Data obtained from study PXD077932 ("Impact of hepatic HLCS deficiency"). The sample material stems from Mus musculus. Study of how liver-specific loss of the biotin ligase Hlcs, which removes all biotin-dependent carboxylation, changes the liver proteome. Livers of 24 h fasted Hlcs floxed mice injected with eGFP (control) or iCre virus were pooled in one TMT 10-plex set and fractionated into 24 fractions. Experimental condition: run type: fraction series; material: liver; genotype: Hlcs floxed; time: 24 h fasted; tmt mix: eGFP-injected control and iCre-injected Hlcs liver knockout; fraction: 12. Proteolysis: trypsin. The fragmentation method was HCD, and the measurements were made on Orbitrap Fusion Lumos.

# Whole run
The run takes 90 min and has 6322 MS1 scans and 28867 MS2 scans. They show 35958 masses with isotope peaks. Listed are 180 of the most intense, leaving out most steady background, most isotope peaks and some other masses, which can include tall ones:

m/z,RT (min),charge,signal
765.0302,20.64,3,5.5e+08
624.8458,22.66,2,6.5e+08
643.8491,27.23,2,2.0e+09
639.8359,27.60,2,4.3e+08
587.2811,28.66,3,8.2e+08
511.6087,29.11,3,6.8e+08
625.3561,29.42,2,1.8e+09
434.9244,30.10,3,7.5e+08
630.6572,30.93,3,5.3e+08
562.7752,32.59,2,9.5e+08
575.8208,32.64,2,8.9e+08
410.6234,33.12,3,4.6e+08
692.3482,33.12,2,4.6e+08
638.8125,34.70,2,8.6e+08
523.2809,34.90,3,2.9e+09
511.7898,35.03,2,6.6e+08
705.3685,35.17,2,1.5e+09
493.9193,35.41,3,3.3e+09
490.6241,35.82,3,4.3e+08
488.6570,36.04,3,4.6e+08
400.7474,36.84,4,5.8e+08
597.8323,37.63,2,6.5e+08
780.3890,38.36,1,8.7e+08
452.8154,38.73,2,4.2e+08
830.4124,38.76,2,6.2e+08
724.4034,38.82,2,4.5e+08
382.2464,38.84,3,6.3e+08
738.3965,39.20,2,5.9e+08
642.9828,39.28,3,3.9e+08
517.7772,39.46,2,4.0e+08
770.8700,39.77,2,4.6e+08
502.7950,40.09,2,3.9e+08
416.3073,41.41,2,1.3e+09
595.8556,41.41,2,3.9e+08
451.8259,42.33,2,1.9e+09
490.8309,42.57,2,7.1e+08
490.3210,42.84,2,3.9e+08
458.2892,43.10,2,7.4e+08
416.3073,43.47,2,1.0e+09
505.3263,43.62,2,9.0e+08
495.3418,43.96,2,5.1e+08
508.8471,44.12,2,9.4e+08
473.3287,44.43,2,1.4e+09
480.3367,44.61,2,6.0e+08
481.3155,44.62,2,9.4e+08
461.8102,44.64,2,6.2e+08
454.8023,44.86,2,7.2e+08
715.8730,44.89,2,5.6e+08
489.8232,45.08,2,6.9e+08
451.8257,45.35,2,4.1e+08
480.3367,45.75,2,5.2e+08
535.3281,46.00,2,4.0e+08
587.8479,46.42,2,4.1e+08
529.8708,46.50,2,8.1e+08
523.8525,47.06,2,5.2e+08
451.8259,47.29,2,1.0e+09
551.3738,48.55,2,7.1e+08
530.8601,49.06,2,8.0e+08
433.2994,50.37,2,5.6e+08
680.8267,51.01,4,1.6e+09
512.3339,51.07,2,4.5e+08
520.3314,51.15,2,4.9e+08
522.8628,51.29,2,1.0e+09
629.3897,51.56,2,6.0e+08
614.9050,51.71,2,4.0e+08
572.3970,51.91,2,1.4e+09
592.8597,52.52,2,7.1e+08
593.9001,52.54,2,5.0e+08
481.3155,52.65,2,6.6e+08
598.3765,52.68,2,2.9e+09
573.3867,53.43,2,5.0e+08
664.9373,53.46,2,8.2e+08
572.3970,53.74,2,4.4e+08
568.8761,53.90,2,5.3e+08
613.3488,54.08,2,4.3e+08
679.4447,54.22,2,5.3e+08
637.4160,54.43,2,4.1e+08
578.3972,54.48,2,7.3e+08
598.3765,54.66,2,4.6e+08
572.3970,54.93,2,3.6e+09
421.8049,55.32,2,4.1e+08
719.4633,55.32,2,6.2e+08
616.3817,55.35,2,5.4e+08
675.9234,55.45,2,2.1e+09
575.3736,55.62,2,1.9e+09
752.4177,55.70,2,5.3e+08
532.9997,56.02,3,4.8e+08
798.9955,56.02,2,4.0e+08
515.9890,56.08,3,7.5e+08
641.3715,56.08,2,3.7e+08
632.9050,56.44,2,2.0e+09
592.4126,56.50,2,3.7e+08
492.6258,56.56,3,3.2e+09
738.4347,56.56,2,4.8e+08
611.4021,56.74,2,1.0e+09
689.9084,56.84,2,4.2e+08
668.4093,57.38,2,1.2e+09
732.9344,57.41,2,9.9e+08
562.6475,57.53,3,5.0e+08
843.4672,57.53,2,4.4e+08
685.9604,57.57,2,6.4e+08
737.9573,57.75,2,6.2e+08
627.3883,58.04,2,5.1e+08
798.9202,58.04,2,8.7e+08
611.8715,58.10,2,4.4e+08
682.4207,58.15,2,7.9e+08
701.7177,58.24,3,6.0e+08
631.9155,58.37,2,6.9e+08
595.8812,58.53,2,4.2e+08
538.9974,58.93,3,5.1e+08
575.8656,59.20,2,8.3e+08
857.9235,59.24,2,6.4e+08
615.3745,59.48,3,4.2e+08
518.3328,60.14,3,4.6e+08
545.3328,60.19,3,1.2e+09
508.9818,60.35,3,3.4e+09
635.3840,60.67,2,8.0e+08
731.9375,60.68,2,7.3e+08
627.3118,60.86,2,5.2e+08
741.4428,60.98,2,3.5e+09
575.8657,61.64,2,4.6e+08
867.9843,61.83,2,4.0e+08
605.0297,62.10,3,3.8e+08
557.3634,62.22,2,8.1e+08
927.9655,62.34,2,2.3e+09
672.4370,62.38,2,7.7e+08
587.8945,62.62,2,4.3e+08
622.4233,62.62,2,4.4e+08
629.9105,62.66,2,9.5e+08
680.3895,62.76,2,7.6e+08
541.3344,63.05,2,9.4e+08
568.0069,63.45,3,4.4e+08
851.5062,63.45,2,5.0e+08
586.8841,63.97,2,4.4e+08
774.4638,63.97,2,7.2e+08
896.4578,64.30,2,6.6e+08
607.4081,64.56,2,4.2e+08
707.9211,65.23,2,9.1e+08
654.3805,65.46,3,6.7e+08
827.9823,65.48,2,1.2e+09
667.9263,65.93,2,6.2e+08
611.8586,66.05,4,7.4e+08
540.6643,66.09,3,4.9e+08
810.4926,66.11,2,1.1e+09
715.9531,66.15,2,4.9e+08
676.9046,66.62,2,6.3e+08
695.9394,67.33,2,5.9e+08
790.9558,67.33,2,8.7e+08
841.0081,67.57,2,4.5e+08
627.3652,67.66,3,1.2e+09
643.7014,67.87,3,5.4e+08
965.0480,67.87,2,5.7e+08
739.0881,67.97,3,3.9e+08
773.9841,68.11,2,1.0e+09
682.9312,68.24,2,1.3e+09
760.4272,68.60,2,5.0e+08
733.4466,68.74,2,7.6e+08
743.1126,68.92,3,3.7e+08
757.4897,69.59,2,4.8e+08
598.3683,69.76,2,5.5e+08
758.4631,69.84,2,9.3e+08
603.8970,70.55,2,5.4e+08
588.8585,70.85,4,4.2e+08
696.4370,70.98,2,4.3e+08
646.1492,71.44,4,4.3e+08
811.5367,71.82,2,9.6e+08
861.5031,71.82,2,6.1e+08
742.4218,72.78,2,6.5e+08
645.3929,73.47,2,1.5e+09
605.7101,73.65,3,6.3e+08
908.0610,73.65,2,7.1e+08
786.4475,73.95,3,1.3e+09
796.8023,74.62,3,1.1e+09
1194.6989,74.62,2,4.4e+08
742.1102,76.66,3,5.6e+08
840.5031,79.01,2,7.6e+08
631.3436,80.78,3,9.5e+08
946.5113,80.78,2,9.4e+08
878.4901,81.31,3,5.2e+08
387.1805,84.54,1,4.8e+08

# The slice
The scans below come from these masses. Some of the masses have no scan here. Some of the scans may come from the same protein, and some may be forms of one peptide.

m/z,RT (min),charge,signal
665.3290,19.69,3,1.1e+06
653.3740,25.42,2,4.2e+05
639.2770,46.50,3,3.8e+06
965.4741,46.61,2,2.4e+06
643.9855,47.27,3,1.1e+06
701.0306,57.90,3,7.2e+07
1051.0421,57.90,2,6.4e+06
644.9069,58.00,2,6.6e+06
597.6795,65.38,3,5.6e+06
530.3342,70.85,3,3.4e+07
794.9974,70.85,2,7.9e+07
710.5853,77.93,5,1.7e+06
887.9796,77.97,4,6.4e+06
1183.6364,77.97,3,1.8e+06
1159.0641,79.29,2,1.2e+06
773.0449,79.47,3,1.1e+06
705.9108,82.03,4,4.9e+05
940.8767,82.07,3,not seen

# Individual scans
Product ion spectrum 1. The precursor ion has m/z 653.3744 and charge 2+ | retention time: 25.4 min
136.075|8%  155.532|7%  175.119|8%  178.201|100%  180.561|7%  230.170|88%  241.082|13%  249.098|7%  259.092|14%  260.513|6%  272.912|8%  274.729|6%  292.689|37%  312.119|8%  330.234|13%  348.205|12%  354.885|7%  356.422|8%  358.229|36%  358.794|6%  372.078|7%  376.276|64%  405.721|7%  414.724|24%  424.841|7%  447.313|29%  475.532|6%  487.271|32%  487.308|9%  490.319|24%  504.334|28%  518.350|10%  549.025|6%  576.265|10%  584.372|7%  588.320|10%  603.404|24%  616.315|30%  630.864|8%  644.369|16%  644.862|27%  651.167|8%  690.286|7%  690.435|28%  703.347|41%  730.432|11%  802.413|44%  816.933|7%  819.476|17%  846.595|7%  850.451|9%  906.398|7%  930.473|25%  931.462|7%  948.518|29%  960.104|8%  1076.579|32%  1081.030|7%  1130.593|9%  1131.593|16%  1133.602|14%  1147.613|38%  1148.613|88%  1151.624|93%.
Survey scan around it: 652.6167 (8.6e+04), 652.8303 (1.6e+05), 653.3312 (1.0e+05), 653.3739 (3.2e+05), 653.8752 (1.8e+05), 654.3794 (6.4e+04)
Ions assigned:
376.276,y1 +K(tmt)
504.334,y2 +Q
603.404,y3 +V
690.435,y4 +S
819.476,y5 +E
948.518,y6 +E
358.229,b1 +(tmt)-Q
487.271,b2 +E
616.315,b3 +E
703.347,b4 +S
802.413,b5 +V
930.473,b6 +Q
487.308,y2-NH3
330.234,a1
588.320,a3
644.369,prec-H2O^2
644.862,prec-NH3^2
230.170,tag ion
Interpretation: (tmt)-QEESVQK(tmt), probability 99%
From: ATPase family AAA domain-containing protein 3A (Atad3a, Q925I1)

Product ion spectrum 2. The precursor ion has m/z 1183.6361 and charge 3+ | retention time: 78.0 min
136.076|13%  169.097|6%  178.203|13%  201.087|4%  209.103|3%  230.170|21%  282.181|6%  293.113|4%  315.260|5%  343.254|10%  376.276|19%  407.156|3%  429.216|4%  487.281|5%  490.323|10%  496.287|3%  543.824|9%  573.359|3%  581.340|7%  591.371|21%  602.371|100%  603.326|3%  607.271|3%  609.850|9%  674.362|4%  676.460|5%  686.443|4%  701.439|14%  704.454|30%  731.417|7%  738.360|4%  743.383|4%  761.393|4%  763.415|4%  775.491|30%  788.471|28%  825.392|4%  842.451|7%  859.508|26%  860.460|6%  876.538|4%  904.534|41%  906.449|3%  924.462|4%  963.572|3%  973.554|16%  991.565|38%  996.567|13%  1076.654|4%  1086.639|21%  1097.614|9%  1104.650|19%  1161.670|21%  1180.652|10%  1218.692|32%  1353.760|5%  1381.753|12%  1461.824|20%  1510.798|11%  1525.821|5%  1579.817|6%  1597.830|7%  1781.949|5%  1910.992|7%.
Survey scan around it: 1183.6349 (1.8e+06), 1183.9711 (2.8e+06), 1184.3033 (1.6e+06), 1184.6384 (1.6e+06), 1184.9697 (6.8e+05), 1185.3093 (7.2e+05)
Ions assigned:
376.276,y1 +K(tmt)
602.371,y3 +PE
701.439,y4 +V
788.471,y5 +S
859.508,y6 +A
996.567,y7 +H
1097.614,y8 +T
1525.821,y12
763.415,y12^2
343.254,b1 +(tmt)-L
490.323,b2 +F
591.371,b3 +T
704.454,b4 +L
775.491,b5 +A
904.534,b6 +E
991.565,b7 +S
1104.650,b8 +L
1161.670,b9 +G
1218.692,b10 +G
1381.753,b11 +Y
1510.798,b12 +E
1597.830,b13 +S
1781.949,b15 +LA
1910.992,b16 +E
1180.652,y9-CH4SO
1461.824,y12-CH4SO
731.417,y12-CH4SO^2
573.359,b3-H2O
686.443,b4-H2O
973.554,b7-H2O
1086.639,b8-H2O
1579.817,b13-H2O
315.260,a1
676.460,a4
876.538,a6
963.572,a7
1076.654,a8
1353.760,a11
169.097,PA internal
201.087,AE internal
209.103,HA internal
282.181,LPA internal
293.113,YE internal
407.156,GGYE internal
429.216,PAIM(ox) internal
136.076,immonium Y
230.170,tag ion
Interpretation: (tmt)-LFTLAESLGGYESLAELPAIM(ox)THASVPEK(tmt), probability 99%
From: Cystathionine gamma-lyase (Cth, Q8VCN5)

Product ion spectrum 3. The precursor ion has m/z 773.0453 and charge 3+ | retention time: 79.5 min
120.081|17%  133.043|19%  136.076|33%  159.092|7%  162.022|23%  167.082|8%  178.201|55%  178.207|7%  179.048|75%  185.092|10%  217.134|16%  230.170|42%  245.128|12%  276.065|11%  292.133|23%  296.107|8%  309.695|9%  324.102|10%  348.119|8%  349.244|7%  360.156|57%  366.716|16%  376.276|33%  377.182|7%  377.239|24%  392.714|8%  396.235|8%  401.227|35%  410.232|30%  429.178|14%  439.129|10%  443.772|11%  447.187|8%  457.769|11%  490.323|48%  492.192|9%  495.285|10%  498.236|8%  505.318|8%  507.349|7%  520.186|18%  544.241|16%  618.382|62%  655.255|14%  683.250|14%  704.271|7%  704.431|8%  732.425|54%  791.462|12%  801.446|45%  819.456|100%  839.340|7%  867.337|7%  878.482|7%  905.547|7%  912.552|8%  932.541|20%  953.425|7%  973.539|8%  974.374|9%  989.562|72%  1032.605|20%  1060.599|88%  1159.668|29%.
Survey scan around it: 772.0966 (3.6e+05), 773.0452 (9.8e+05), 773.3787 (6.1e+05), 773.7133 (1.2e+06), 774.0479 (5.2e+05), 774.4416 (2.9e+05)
Ions assigned:
179.048,y1 +C(cam)
292.133,y2 +L
974.374,y7
377.239,b1 +(tmt)-F
490.323,b2 +L
618.382,b3 +Q
732.425,b4 +N
819.456,b5 +S
932.541,b6 +L
989.562,b7 +G
1060.599,b8 +A
1159.668,b9 +V
801.446,b5-H2O
349.244,a1
704.431,a4
791.462,a5
1032.605,a8
167.082,PS-H2O internal
185.092,PS internal
217.134,PF-CO internal
245.128,PF internal
276.065,DC(cam) internal
296.107,C(cam)Y-CO internal
324.102,C(cam)Y internal
360.156,PFD internal
439.129,DC(cam)Y internal
447.187,SPFD internal
520.186,PFDC(cam) internal
544.241,PSPFD internal
683.250,PFDC(cam)Y internal
704.271,PSPFDC(cam) internal
120.081,immonium F
133.043,immonium C(cam)
136.076,immonium Y
230.170,tag ion
Interpretation: (tmt)-FLQNSLGAVPSPFDC(cam)YLC(cam), probability 99%
From: Cystathionine gamma-lyase (Cth, Q8VCN5)

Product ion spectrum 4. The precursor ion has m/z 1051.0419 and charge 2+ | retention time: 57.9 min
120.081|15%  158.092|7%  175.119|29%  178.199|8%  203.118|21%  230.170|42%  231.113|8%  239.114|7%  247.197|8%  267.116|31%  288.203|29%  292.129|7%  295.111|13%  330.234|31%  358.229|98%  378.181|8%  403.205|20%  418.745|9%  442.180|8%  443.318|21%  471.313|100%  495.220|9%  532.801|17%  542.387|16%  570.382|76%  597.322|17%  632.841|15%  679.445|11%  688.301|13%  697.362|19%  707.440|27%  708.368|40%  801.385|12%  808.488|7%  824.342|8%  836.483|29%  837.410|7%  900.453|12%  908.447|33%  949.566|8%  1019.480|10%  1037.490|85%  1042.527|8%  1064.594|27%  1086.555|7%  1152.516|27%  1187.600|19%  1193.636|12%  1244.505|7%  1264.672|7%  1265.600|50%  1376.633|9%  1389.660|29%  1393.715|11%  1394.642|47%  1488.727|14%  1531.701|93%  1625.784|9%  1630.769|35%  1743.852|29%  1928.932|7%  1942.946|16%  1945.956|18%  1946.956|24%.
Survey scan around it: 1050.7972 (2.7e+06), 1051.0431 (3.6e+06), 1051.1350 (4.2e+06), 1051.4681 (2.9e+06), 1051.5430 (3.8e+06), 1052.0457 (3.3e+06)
Ions assigned:
175.119,y1 +R
288.203,y2 +I
708.368,y5 +YQE
837.410,y6 +E
908.447,y7 +A
1037.490,y8 +E
1152.516,y9 +D
1265.600,y10 +L
1394.642,y11 +E
1531.701,y12 +H
1630.769,y13 +V
1743.852,y14 +L
358.229,b1 +(tmt)-Q
471.313,b2 +L
570.382,b3 +V
707.440,b4 +H
836.483,b5 +E
949.566,b6 +L
1064.594,b7 +D
532.801,b7^2
1193.636,b8 +E
597.322,b8^2
1264.672,b9 +A
632.841,b9^2
1393.715,b10 +E
697.362,b10^2
158.092,y1-NH3
1019.480,y8-H2O
1376.633,y11-H2O
330.234,a1
443.318,a2
542.387,a3
679.445,a4
808.488,a5
1042.527,prec-NH3^2
292.129,YQ internal
495.220,HELD internal
230.170,tag ion
Interpretation: (tmt)-QLVHELDEAEYQEIR, probability 99%
From: Proteasome activator complex subunit 1 (Psme1, P97371)

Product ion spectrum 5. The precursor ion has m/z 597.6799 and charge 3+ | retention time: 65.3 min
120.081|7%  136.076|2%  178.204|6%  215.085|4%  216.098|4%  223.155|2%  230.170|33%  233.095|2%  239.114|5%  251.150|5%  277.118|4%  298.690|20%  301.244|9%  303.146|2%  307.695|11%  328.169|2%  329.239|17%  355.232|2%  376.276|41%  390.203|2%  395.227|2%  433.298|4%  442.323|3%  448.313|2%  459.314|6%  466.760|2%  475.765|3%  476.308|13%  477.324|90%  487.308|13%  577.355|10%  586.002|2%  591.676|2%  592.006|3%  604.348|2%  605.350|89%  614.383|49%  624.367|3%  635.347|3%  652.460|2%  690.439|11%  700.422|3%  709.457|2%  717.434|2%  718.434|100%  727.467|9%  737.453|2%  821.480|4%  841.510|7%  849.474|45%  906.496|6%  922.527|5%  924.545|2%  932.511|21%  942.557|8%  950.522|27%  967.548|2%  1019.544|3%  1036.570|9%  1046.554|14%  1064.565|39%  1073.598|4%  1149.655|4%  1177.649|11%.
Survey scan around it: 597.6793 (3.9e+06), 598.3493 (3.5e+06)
Ions assigned:
376.276,y1 +K(tmt)
477.324,y2 +T
614.383,y3 +H
307.695,y3^2
727.467,y4 +L
841.510,y5 +N
942.557,y6 +T
1073.598,y7 +M
329.239,b1 +(tmt)-V
476.308,b2 +F
605.350,b3 +E
718.434,b4 +L
849.474,b5 +M
950.522,b6 +T
1064.565,b7 +N
1177.649,b8 +L
459.314,y2-H2O
298.690,y3-H2O^2
709.457,y4-H2O
355.232,y4-H2O^2
924.545,y6-H2O
700.422,b4-H2O
932.511,b6-H2O
1046.554,b7-H2O
301.244,a1
448.313,a2
577.355,a3
690.439,a4
821.480,a5
922.527,a6
1036.570,a7
1149.655,a8
591.676,prec-H2O^3
592.006,prec-NH3^3
215.085,MT-H2O internal
216.098,TN internal
223.155,LH-CO internal
233.095,MT internal
239.114,HT internal
251.150,LH internal
277.118,FE internal
390.203,FEL internal
120.081,immonium F
230.170,tag ion
Interpretation: (tmt)-VFELMTNLHTK(tmt), probability 99%
From: Proteasome activator complex subunit 1 (Psme1, P97371)

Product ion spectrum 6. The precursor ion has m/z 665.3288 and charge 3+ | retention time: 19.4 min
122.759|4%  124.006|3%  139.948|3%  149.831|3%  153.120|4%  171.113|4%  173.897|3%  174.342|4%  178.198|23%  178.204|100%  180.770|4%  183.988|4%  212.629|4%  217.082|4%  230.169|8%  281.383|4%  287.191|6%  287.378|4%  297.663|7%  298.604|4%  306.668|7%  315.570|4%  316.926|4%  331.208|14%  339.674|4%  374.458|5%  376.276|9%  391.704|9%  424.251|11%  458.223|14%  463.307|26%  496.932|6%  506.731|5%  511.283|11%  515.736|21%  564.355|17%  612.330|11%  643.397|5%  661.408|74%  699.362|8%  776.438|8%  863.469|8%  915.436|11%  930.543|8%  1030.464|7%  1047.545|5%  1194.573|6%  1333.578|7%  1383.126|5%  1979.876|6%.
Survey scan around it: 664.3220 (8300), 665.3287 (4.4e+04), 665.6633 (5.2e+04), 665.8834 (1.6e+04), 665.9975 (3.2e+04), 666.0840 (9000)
Ions assigned:
376.276,y1 +K(tmt)
463.307,y2 +S
564.355,y3 +T
661.408,y4 +P
331.208,y4^2
776.438,y5 +D
863.469,y6 +S
1194.573,y9 +DDT
287.191,b1 +(tmt)-G
424.251,b2 +H
212.629,b2^2
511.283,b3 +S
612.330,b4 +T
306.668,b4^2
699.362,b5 +S
915.436,b7 +TD
458.223,b7^2
1030.464,b8 +D
515.736,b8^2
1333.578,b11 +TSD
643.397,y4-H2O
297.663,b4-H2O^2
391.704,b6-H2O^2
506.731,b8-H2O^2
217.082,TD internal
230.169,tag ion
Interpretation: (tmt)-GHSTSTDDTSDPTSK(tmt), probability 99%
From: Carboxypeptidase D (Cpd, O89001)

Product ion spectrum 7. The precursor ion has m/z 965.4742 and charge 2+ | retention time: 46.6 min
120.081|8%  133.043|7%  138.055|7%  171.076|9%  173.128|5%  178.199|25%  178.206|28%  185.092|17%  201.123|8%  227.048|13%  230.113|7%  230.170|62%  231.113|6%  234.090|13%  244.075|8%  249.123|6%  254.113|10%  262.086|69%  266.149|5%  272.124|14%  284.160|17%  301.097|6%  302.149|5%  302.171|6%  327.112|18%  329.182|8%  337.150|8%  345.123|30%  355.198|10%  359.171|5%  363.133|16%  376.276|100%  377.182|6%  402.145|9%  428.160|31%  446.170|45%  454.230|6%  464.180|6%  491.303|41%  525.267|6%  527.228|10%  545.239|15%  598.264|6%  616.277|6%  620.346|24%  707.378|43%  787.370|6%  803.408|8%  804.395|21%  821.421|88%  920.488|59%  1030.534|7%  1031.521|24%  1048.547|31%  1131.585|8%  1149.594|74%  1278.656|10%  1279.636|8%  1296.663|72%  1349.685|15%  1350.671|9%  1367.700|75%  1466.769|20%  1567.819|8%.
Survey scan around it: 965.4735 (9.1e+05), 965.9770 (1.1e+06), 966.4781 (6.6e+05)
Ions assigned:
376.276,y1 +K(tmt)
491.303,y2 +D
620.346,y3 +E
707.378,y4 +S
821.421,y5 +N
920.488,y6 +V
1048.547,y7 +Q
1149.594,y8 +T
1296.663,y9 +F
1367.700,y10 +A
1466.769,y11 +V
1567.819,y12 +T
262.086,b2 +TC(cam)
363.133,b3 +T
464.180,b4 +T
803.408,y5-H2O
804.395,y5-NH3
1030.534,y7-H2O
1031.521,y7-NH3
1131.585,y8-H2O
1278.656,y9-H2O
1279.636,y9-NH3
1349.685,y10-H2O
1350.671,y10-NH3
244.075,b2-H2O
345.123,b3-H2O
446.170,b4-H2O
545.239,b5-H2O
616.277,b6-H2O
234.090,a2
173.128,TV-CO internal
201.123,TV internal
230.113,TQ internal
231.113,FT-H2O internal
249.123,FT internal
284.160,TTV-H2O internal
302.171,TTV internal
329.182,TQV internal
359.171,FTQ-H2O internal
377.182,FTQ internal
120.081,immonium F
133.043,immonium C(cam)
230.170,tag ion
Interpretation: TC(cam)TTVAFTQVNSEDK(tmt), probability 99%
From: Large ribosomal subunit protein eL8 (Rpl7a, P12970)

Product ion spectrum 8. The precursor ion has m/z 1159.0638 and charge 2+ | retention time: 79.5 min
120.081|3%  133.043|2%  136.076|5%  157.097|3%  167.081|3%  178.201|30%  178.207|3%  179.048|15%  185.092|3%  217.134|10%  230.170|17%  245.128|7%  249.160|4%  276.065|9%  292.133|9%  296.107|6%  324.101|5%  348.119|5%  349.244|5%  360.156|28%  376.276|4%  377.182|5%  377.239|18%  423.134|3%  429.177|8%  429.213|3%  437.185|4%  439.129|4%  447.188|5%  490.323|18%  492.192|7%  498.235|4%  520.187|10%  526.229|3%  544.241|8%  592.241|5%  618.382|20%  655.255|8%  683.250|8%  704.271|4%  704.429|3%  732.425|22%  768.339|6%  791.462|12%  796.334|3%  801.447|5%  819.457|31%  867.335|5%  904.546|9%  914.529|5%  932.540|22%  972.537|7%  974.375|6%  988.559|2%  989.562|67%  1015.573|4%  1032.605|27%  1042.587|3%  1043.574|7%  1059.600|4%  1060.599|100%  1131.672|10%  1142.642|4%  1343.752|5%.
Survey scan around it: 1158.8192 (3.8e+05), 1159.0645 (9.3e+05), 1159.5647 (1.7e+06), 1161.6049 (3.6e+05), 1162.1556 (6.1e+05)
Same neutral mass as scan 3, in a different charge state and at about the same time. Shared peaks include that scan's b4, b5, b6, b7, b8, y1, y2 and y7.
Ions assigned:
179.048,y1 +C(cam)
292.133,y2 +L
974.375,y7
377.239,b1 +(tmt)-F
490.323,b2 +L
618.382,b3 +Q
732.425,b4 +N
819.457,b5 +S
932.540,b6 +L
989.562,b7 +G
1060.599,b8 +A
1343.752,b11 +VPS
437.185,y3-H2O
801.447,b5-H2O
914.529,b6-H2O
972.537,b7-NH3
1042.587,b8-H2O
1043.574,b8-NH3
1142.642,b9-NH3
349.244,a1
704.429,a4
791.462,a5
904.546,a6
1032.605,a8
157.097,PS-CO internal
167.081,PS-H2O internal
185.092,PS internal
217.134,PF-CO internal
245.128,PF internal
276.065,DC(cam) internal
296.107,C(cam)Y-CO internal
324.101,C(cam)Y internal
360.156,PFD internal
423.134,FDC(cam) internal
429.213,PSPF internal
439.129,DC(cam)Y internal
447.188,SPFD internal
520.187,PFDC(cam) internal
544.241,PSPFD internal
683.250,PFDC(cam)Y internal
704.271,PSPFDC(cam) internal
796.334,PFDC(cam)YL internal
120.081,immonium F
133.043,immonium C(cam)
136.076,immonium Y
230.170,tag ion
Interpretation: (tmt)-FLQNSLGAVPSPFDC(cam)YLC(cam), probability 99%
From: Cystathionine gamma-lyase (Cth, Q8VCN5)

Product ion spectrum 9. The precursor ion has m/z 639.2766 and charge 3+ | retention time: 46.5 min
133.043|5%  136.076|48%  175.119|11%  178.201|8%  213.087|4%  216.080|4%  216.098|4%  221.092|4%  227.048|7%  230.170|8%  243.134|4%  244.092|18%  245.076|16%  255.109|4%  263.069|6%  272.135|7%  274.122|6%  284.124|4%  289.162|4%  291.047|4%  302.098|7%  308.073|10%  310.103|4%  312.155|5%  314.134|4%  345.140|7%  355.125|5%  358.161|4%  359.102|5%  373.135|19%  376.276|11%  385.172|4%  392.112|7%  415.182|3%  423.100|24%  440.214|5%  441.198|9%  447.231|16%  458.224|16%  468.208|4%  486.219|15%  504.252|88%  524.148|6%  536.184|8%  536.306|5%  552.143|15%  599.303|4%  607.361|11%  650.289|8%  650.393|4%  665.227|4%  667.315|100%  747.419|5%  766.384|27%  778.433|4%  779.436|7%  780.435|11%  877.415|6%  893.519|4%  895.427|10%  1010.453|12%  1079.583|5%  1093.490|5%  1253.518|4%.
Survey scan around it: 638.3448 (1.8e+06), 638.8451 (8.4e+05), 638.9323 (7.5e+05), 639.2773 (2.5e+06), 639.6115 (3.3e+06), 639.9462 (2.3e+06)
Ions assigned:
175.119,y1 +R
289.162,y2 +N
447.231,y4 +GT
504.252,y5 +G
667.315,y6 +Y
766.384,y7 +V
895.427,y8 +E
1010.453,y9 +D
244.092,b3 +AGD
373.135,b4 +E
486.219,b5 +I
599.303,b6 +I
272.135,y2-NH3
650.289,y6-NH3
877.415,y8-H2O
1093.490,y10-CH4SO
1253.518,y11-CH4SO
355.125,b4-H2O
468.208,b5-H2O
216.098,a3
345.140,a4
458.224,a5
221.092,YG internal
243.134,EI internal
245.076,DE internal
263.069,M(ox)D internal
274.122,IC(cam) internal
302.098,GDE internal
308.073,C(cam)M(ox) internal
358.161,DEI internal
392.112,M(ox)DE internal
415.182,GDEI internal
423.100,C(cam)M(ox)D internal
536.184,IC(cam)M(ox)D internal
552.143,C(cam)M(ox)DE internal
133.043,immonium C(cam)
136.076,immonium Y
Interpretation: AGDEIIC(cam)M(ox)DEVYGGTNR, probability 99%
From: Cystathionine gamma-lyase (Cth, Q8VCN5)

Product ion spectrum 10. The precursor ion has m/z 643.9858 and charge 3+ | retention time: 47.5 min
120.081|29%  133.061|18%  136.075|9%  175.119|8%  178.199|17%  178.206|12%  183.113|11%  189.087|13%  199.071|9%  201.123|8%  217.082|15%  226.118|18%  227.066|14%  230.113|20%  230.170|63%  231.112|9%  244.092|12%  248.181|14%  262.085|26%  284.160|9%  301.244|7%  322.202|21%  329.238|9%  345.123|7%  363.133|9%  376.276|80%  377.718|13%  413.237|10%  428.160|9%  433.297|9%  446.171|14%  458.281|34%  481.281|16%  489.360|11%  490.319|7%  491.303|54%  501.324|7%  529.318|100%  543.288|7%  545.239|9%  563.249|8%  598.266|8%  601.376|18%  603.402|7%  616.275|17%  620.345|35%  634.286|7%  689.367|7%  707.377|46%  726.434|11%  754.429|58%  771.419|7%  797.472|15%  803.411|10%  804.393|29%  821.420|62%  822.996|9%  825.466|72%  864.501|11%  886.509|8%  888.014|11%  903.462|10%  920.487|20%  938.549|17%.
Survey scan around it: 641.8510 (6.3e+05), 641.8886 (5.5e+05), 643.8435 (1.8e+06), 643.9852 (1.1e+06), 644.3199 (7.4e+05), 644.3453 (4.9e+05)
Same neutral mass as scan 7, in a different charge state. The peaks in common include scan 7's b2, b3, y1, y2, y3, y4, y5 and y6.
Ions assigned:
376.276,y1 +K(tmt)
491.303,y2 +D
620.345,y3 +E
707.377,y4 +S
821.420,y5 +N
920.487,y6 +V
262.085,b2 +TC(cam)
363.133,b3 +T
563.249,b5 +TV
634.286,b6 +A
689.367,y4-H2O
803.411,y5-H2O
804.393,y5-NH3
903.462,y6-NH3
345.123,b3-H2O
446.171,b4-H2O
545.239,b5-H2O
616.275,b6-H2O
120.081,immonium F
230.170,tag ion
Interpretation: TC(cam)TTVAFTQVNSEDK(tmt), probability 99%
From: Large ribosomal subunit protein eL8 (Rpl7a, P12970)

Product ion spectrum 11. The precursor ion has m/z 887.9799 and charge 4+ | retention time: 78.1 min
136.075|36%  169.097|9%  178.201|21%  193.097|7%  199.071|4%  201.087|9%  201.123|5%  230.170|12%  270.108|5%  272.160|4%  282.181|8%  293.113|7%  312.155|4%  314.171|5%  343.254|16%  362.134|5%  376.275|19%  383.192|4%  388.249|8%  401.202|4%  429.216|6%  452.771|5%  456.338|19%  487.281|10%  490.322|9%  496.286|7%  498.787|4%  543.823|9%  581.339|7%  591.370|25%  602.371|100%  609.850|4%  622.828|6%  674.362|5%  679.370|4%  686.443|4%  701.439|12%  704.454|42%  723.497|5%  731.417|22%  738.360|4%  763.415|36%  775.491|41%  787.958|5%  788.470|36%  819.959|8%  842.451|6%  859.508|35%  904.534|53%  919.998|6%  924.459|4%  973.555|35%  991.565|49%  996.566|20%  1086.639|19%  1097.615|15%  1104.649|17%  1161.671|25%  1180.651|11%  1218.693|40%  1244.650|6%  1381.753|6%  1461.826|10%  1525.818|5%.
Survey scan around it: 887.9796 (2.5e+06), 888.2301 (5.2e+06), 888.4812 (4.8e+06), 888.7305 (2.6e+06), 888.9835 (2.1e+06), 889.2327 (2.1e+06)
The same neutral mass as scan 2, in a different charge state and at about the same time. Recurring here: scan 2's y3, y4, y5, y6, y7, y8, y12 and y12^2.
Ions assigned:
376.275,y1 +K(tmt)
602.371,y3 +PE
701.439,y4 +V
788.470,y5 +S
859.508,y6 +A
996.566,y7 +H
498.787,y7^2
1097.615,y8 +T
1244.650,y9 +M(ox)
622.828,y9^2
679.370,y10^2 +I
1525.818,y12 +PA
763.415,y12^2
819.959,y13^2 +L
919.998,y15^2 +AE
343.254,b1 +(tmt)-L
490.322,b2 +F
591.370,b3 +T
704.454,b4 +L
775.491,b5 +A
904.534,b6 +E
991.565,b7 +S
1104.649,b8 +L
1161.671,b9 +G
1218.693,b10 +G
1381.753,b11 +Y
1180.651,y9-CH4SO
1461.826,y12-CH4SO
731.417,y12-CH4SO^2
787.958,y13-CH4SO^2
686.443,b4-H2O
973.555,b7-H2O
1086.639,b8-H2O
169.097,PA internal
201.087,AE internal
201.123,SL internal
272.160,SLA internal
282.181,LPA internal
293.113,YE internal
314.171,LAE internal
401.202,LAES internal
429.216,PAIM(ox) internal
136.075,immonium Y
230.170,tag ion
Interpretation: (tmt)-LFTLAESLGGYESLAELPAIM(ox)THASVPEK(tmt), probability 99%
From: Cystathionine gamma-lyase (Cth, Q8VCN5)

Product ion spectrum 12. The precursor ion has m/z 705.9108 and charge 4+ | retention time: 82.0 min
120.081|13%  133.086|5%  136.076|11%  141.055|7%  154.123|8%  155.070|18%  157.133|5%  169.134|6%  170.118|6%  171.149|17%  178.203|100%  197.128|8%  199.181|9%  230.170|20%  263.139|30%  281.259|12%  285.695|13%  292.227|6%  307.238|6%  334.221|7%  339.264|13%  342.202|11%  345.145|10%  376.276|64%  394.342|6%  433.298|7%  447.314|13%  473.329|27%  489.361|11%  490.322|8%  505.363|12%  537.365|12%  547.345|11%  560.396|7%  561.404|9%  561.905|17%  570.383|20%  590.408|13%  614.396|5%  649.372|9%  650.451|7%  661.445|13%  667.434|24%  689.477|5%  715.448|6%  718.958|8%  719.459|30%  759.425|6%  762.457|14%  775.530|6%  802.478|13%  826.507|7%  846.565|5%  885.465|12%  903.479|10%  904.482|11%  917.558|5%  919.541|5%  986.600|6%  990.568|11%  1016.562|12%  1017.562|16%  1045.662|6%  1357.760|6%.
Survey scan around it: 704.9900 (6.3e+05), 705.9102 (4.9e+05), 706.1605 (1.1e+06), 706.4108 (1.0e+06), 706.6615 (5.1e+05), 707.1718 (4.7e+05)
Ions assigned:
376.276,y1 +K(tmt)
473.329,y2 +P
570.383,y3 +P
285.695,y3^2
667.434,y4 +P
334.221,y4^2
490.322,b2 +(tmt)-FL
547.345,b3 +G
759.425,b5 +PD
903.479,b7 +GS
1016.562,b8 +L
1357.760,b11 +LLD
885.465,b7-H2O
342.202,LLD internal
120.081,immonium F
230.170,tag ion
904.482,b7+i
Interpretation: (tmt)-FLGPDGSLLLDLLQLAEEPPPK(tmt), probability 90%
From: Nicotinate phosphoribosyltransferase (Naprt, Q8CC86)

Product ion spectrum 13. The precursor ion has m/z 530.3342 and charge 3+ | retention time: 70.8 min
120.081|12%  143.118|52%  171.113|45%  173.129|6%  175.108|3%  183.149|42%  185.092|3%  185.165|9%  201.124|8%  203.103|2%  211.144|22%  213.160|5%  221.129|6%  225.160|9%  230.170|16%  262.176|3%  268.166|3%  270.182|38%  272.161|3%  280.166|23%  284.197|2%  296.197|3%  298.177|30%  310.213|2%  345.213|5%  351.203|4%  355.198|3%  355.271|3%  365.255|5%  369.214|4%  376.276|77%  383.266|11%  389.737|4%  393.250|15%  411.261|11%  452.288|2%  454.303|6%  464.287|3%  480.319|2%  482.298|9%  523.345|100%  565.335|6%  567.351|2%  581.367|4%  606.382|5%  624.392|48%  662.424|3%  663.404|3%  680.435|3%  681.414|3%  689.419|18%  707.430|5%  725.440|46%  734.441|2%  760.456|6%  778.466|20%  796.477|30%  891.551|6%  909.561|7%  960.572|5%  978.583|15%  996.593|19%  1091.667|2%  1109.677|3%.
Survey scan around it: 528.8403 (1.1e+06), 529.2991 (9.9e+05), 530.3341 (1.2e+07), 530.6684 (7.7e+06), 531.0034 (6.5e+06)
Ions assigned:
376.276,y1 +K(tmt)
523.345,y2 +F
262.176,y2^2
624.392,y3 +T
725.440,y4 +T
796.477,y5 +A
909.561,y6 +L
996.593,y7 +S
1109.677,y8 +I
171.113,b2 +AV
270.182,b3 +V
383.266,b4 +L
480.319,b5 +P
680.435,b7 +IS
606.382,y3-H2O
707.430,y4-H2O
778.466,y5-H2O
389.737,y5-H2O^2
891.551,y6-H2O
978.583,y7-H2O
1091.667,y8-H2O
365.255,b4-H2O
662.424,b7-H2O
143.118,a2
355.271,a4
173.129,IS-CO internal
175.108,TT-CO internal
183.149,LP-CO internal
185.092,TT-H2O internal
185.165,VL-CO internal
201.124,IS internal
203.103,TT internal
211.144,LP internal
213.160,VL internal
272.161,SLA internal
280.166,PIS-H2O internal
298.177,PIS internal
310.213,VLP internal
411.261,LPIS internal
482.298,PISLA internal
120.081,immonium F
230.170,tag ion
Interpretation: AVVLPISLATTFK(tmt), probability 99%
From: Cystathionine gamma-lyase (Cth, Q8VCN5)

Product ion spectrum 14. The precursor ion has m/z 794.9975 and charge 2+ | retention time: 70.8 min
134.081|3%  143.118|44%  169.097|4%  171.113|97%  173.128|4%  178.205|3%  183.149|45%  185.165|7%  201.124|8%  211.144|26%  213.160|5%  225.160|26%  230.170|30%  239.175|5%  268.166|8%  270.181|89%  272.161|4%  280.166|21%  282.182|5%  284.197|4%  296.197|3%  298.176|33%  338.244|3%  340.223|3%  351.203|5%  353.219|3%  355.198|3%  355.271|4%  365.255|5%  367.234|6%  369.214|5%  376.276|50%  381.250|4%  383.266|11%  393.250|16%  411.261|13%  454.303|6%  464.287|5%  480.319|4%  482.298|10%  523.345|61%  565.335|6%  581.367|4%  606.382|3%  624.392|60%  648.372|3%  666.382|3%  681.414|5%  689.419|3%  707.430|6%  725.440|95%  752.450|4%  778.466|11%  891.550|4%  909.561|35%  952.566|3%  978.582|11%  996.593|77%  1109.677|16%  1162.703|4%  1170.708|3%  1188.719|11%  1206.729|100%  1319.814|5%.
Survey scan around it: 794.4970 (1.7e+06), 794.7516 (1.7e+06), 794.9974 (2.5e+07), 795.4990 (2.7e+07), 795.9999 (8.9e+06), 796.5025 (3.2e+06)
Same neutral mass as scan 13, in a different charge state and at about the same time. Shared peaks include scan 13's b5, y1, y2, y3, y4, y6, y7 and y8.
Ions assigned:
376.276,y1 +K(tmt)
523.345,y2 +F
624.392,y3 +T
725.440,y4 +T
909.561,y6 +LA
996.593,y7 +S
1109.677,y8 +I
1206.729,y9 +P
1319.814,y10 +L
171.113,b2 +AV
270.181,b3 +V
383.266,b4 +L
480.319,b5 +P
606.382,y3-H2O
707.430,y4-H2O
778.466,y5-H2O
891.550,y6-H2O
978.582,y7-H2O
1188.719,y9-H2O
365.255,b4-H2O
143.118,a2
355.271,a4
173.128,IS-CO internal
183.149,LP-CO internal
185.165,VL-CO internal
201.124,IS internal
211.144,LP internal
213.160,VL internal
272.161,SLA internal
280.166,PIS-H2O internal
298.176,PIS internal
411.261,LPIS internal
482.298,PISLA internal
230.170,tag ion
Interpretation: AVVLPISLATTFK(tmt), probability 99%
From: Cystathionine gamma-lyase (Cth, Q8VCN5)

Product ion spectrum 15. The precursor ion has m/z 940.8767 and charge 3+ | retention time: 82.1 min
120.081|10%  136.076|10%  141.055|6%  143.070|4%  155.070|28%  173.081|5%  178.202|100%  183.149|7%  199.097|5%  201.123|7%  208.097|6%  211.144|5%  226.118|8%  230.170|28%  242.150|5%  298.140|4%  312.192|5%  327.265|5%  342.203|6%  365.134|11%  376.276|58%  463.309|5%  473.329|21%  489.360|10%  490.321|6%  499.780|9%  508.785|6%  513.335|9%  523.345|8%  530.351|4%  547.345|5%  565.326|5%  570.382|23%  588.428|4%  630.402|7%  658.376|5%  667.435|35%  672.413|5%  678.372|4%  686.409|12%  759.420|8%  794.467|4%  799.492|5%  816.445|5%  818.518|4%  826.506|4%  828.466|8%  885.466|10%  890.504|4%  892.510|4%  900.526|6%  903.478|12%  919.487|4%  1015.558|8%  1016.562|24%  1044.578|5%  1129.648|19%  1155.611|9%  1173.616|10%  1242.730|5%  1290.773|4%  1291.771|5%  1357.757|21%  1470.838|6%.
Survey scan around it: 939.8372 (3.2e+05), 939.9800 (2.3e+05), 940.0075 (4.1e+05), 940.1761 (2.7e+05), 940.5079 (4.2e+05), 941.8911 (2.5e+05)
Same neutral mass as scan 12, at another charge and at about the same time. The peaks in common include that scan's b5, b7, b8, b11, y1, y2, y3 and y4.
Ions assigned:
376.276,y1 +K(tmt)
473.329,y2 +P
570.382,y3 +P
667.435,y4 +P
490.321,b2 +(tmt)-FL
547.345,b3 +G
759.420,b5 +PD
816.445,b6 +G
903.478,b7 +S
1016.562,b8 +L
1129.648,b9 +L
1242.730,b10 +L
1357.757,b11 +D
1470.838,b12 +L
885.466,b7-H2O
342.203,LLD internal
120.081,immonium F
230.170,tag ion
Interpretation: (tmt)-FLGPDGSLLLDLLQLAEEPPPK(tmt), probability 99%
From: Nicotinate phosphoribosyltransferase (Naprt, Q8CC86)
Probably co-isolated: (tmt)-LISELDDGTLM(ox)VLVNYIYFK(tmt) (3+, m/z 940.86): y2 523.345, b4 672.413, y3 686.409, y4 799.492, b6 900.526, b7 1015.558, b9 1173.616

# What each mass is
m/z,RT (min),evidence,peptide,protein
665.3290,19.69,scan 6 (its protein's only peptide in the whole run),(tmt)-GHSTSTDDTSDPTSK(tmt),Cpd (rests on one peptide)
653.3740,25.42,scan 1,(tmt)-QEESVQK(tmt),Atad3a
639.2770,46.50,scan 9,AGDEIIC(cam)M(ox)DEVYGGTNR,Cth
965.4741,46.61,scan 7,TC(cam)TTVAFTQVNSEDK(tmt),Rpl7a
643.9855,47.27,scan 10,TC(cam)TTVAFTQVNSEDK(tmt),Rpl7a
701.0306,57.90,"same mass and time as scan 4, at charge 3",(tmt)-QLVHELDEAEYQEIR,Psme1
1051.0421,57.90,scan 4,(tmt)-QLVHELDEAEYQEIR,Psme1
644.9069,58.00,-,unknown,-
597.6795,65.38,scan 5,(tmt)-VFELMTNLHTK(tmt),Psme1
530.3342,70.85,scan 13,AVVLPISLATTFK(tmt),Cth
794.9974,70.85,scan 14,AVVLPISLATTFK(tmt),Cth
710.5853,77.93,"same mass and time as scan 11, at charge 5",(tmt)-LFTLAESLGGYESLAELPAIM(ox)THASVPEK(tmt),Cth
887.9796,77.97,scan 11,(tmt)-LFTLAESLGGYESLAELPAIM(ox)THASVPEK(tmt),Cth
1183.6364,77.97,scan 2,(tmt)-LFTLAESLGGYESLAELPAIM(ox)THASVPEK(tmt),Cth
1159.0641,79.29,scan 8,(tmt)-FLQNSLGAVPSPFDC(cam)YLC(cam),Cth
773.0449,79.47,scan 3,(tmt)-FLQNSLGAVPSPFDC(cam)YLC(cam),Cth
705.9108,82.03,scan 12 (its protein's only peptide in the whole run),(tmt)-FLGPDGSLLLDLLQLAEEPPPK(tmt),Naprt (rests on one peptide)
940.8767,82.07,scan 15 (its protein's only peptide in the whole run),(tmt)-FLGPDGSLLLDLLQLAEEPPPK(tmt),Naprt (rests on one peptide)

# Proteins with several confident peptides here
- Scans 2, 3, 8, 9, 11, 13 and 14: 4 peptides of Cystathionine gamma-lyase (Cth, Q8VCN5). These scans cover residues 35-47, 102-118, 237-254 and 333-361 of its 398 residues.
- Scans 4 and 5: 2 peptides of Proteasome activator complex subunit 1 (Psme1, P97371). These scans cover residues 156-166 and 199-213 of its 249 residues.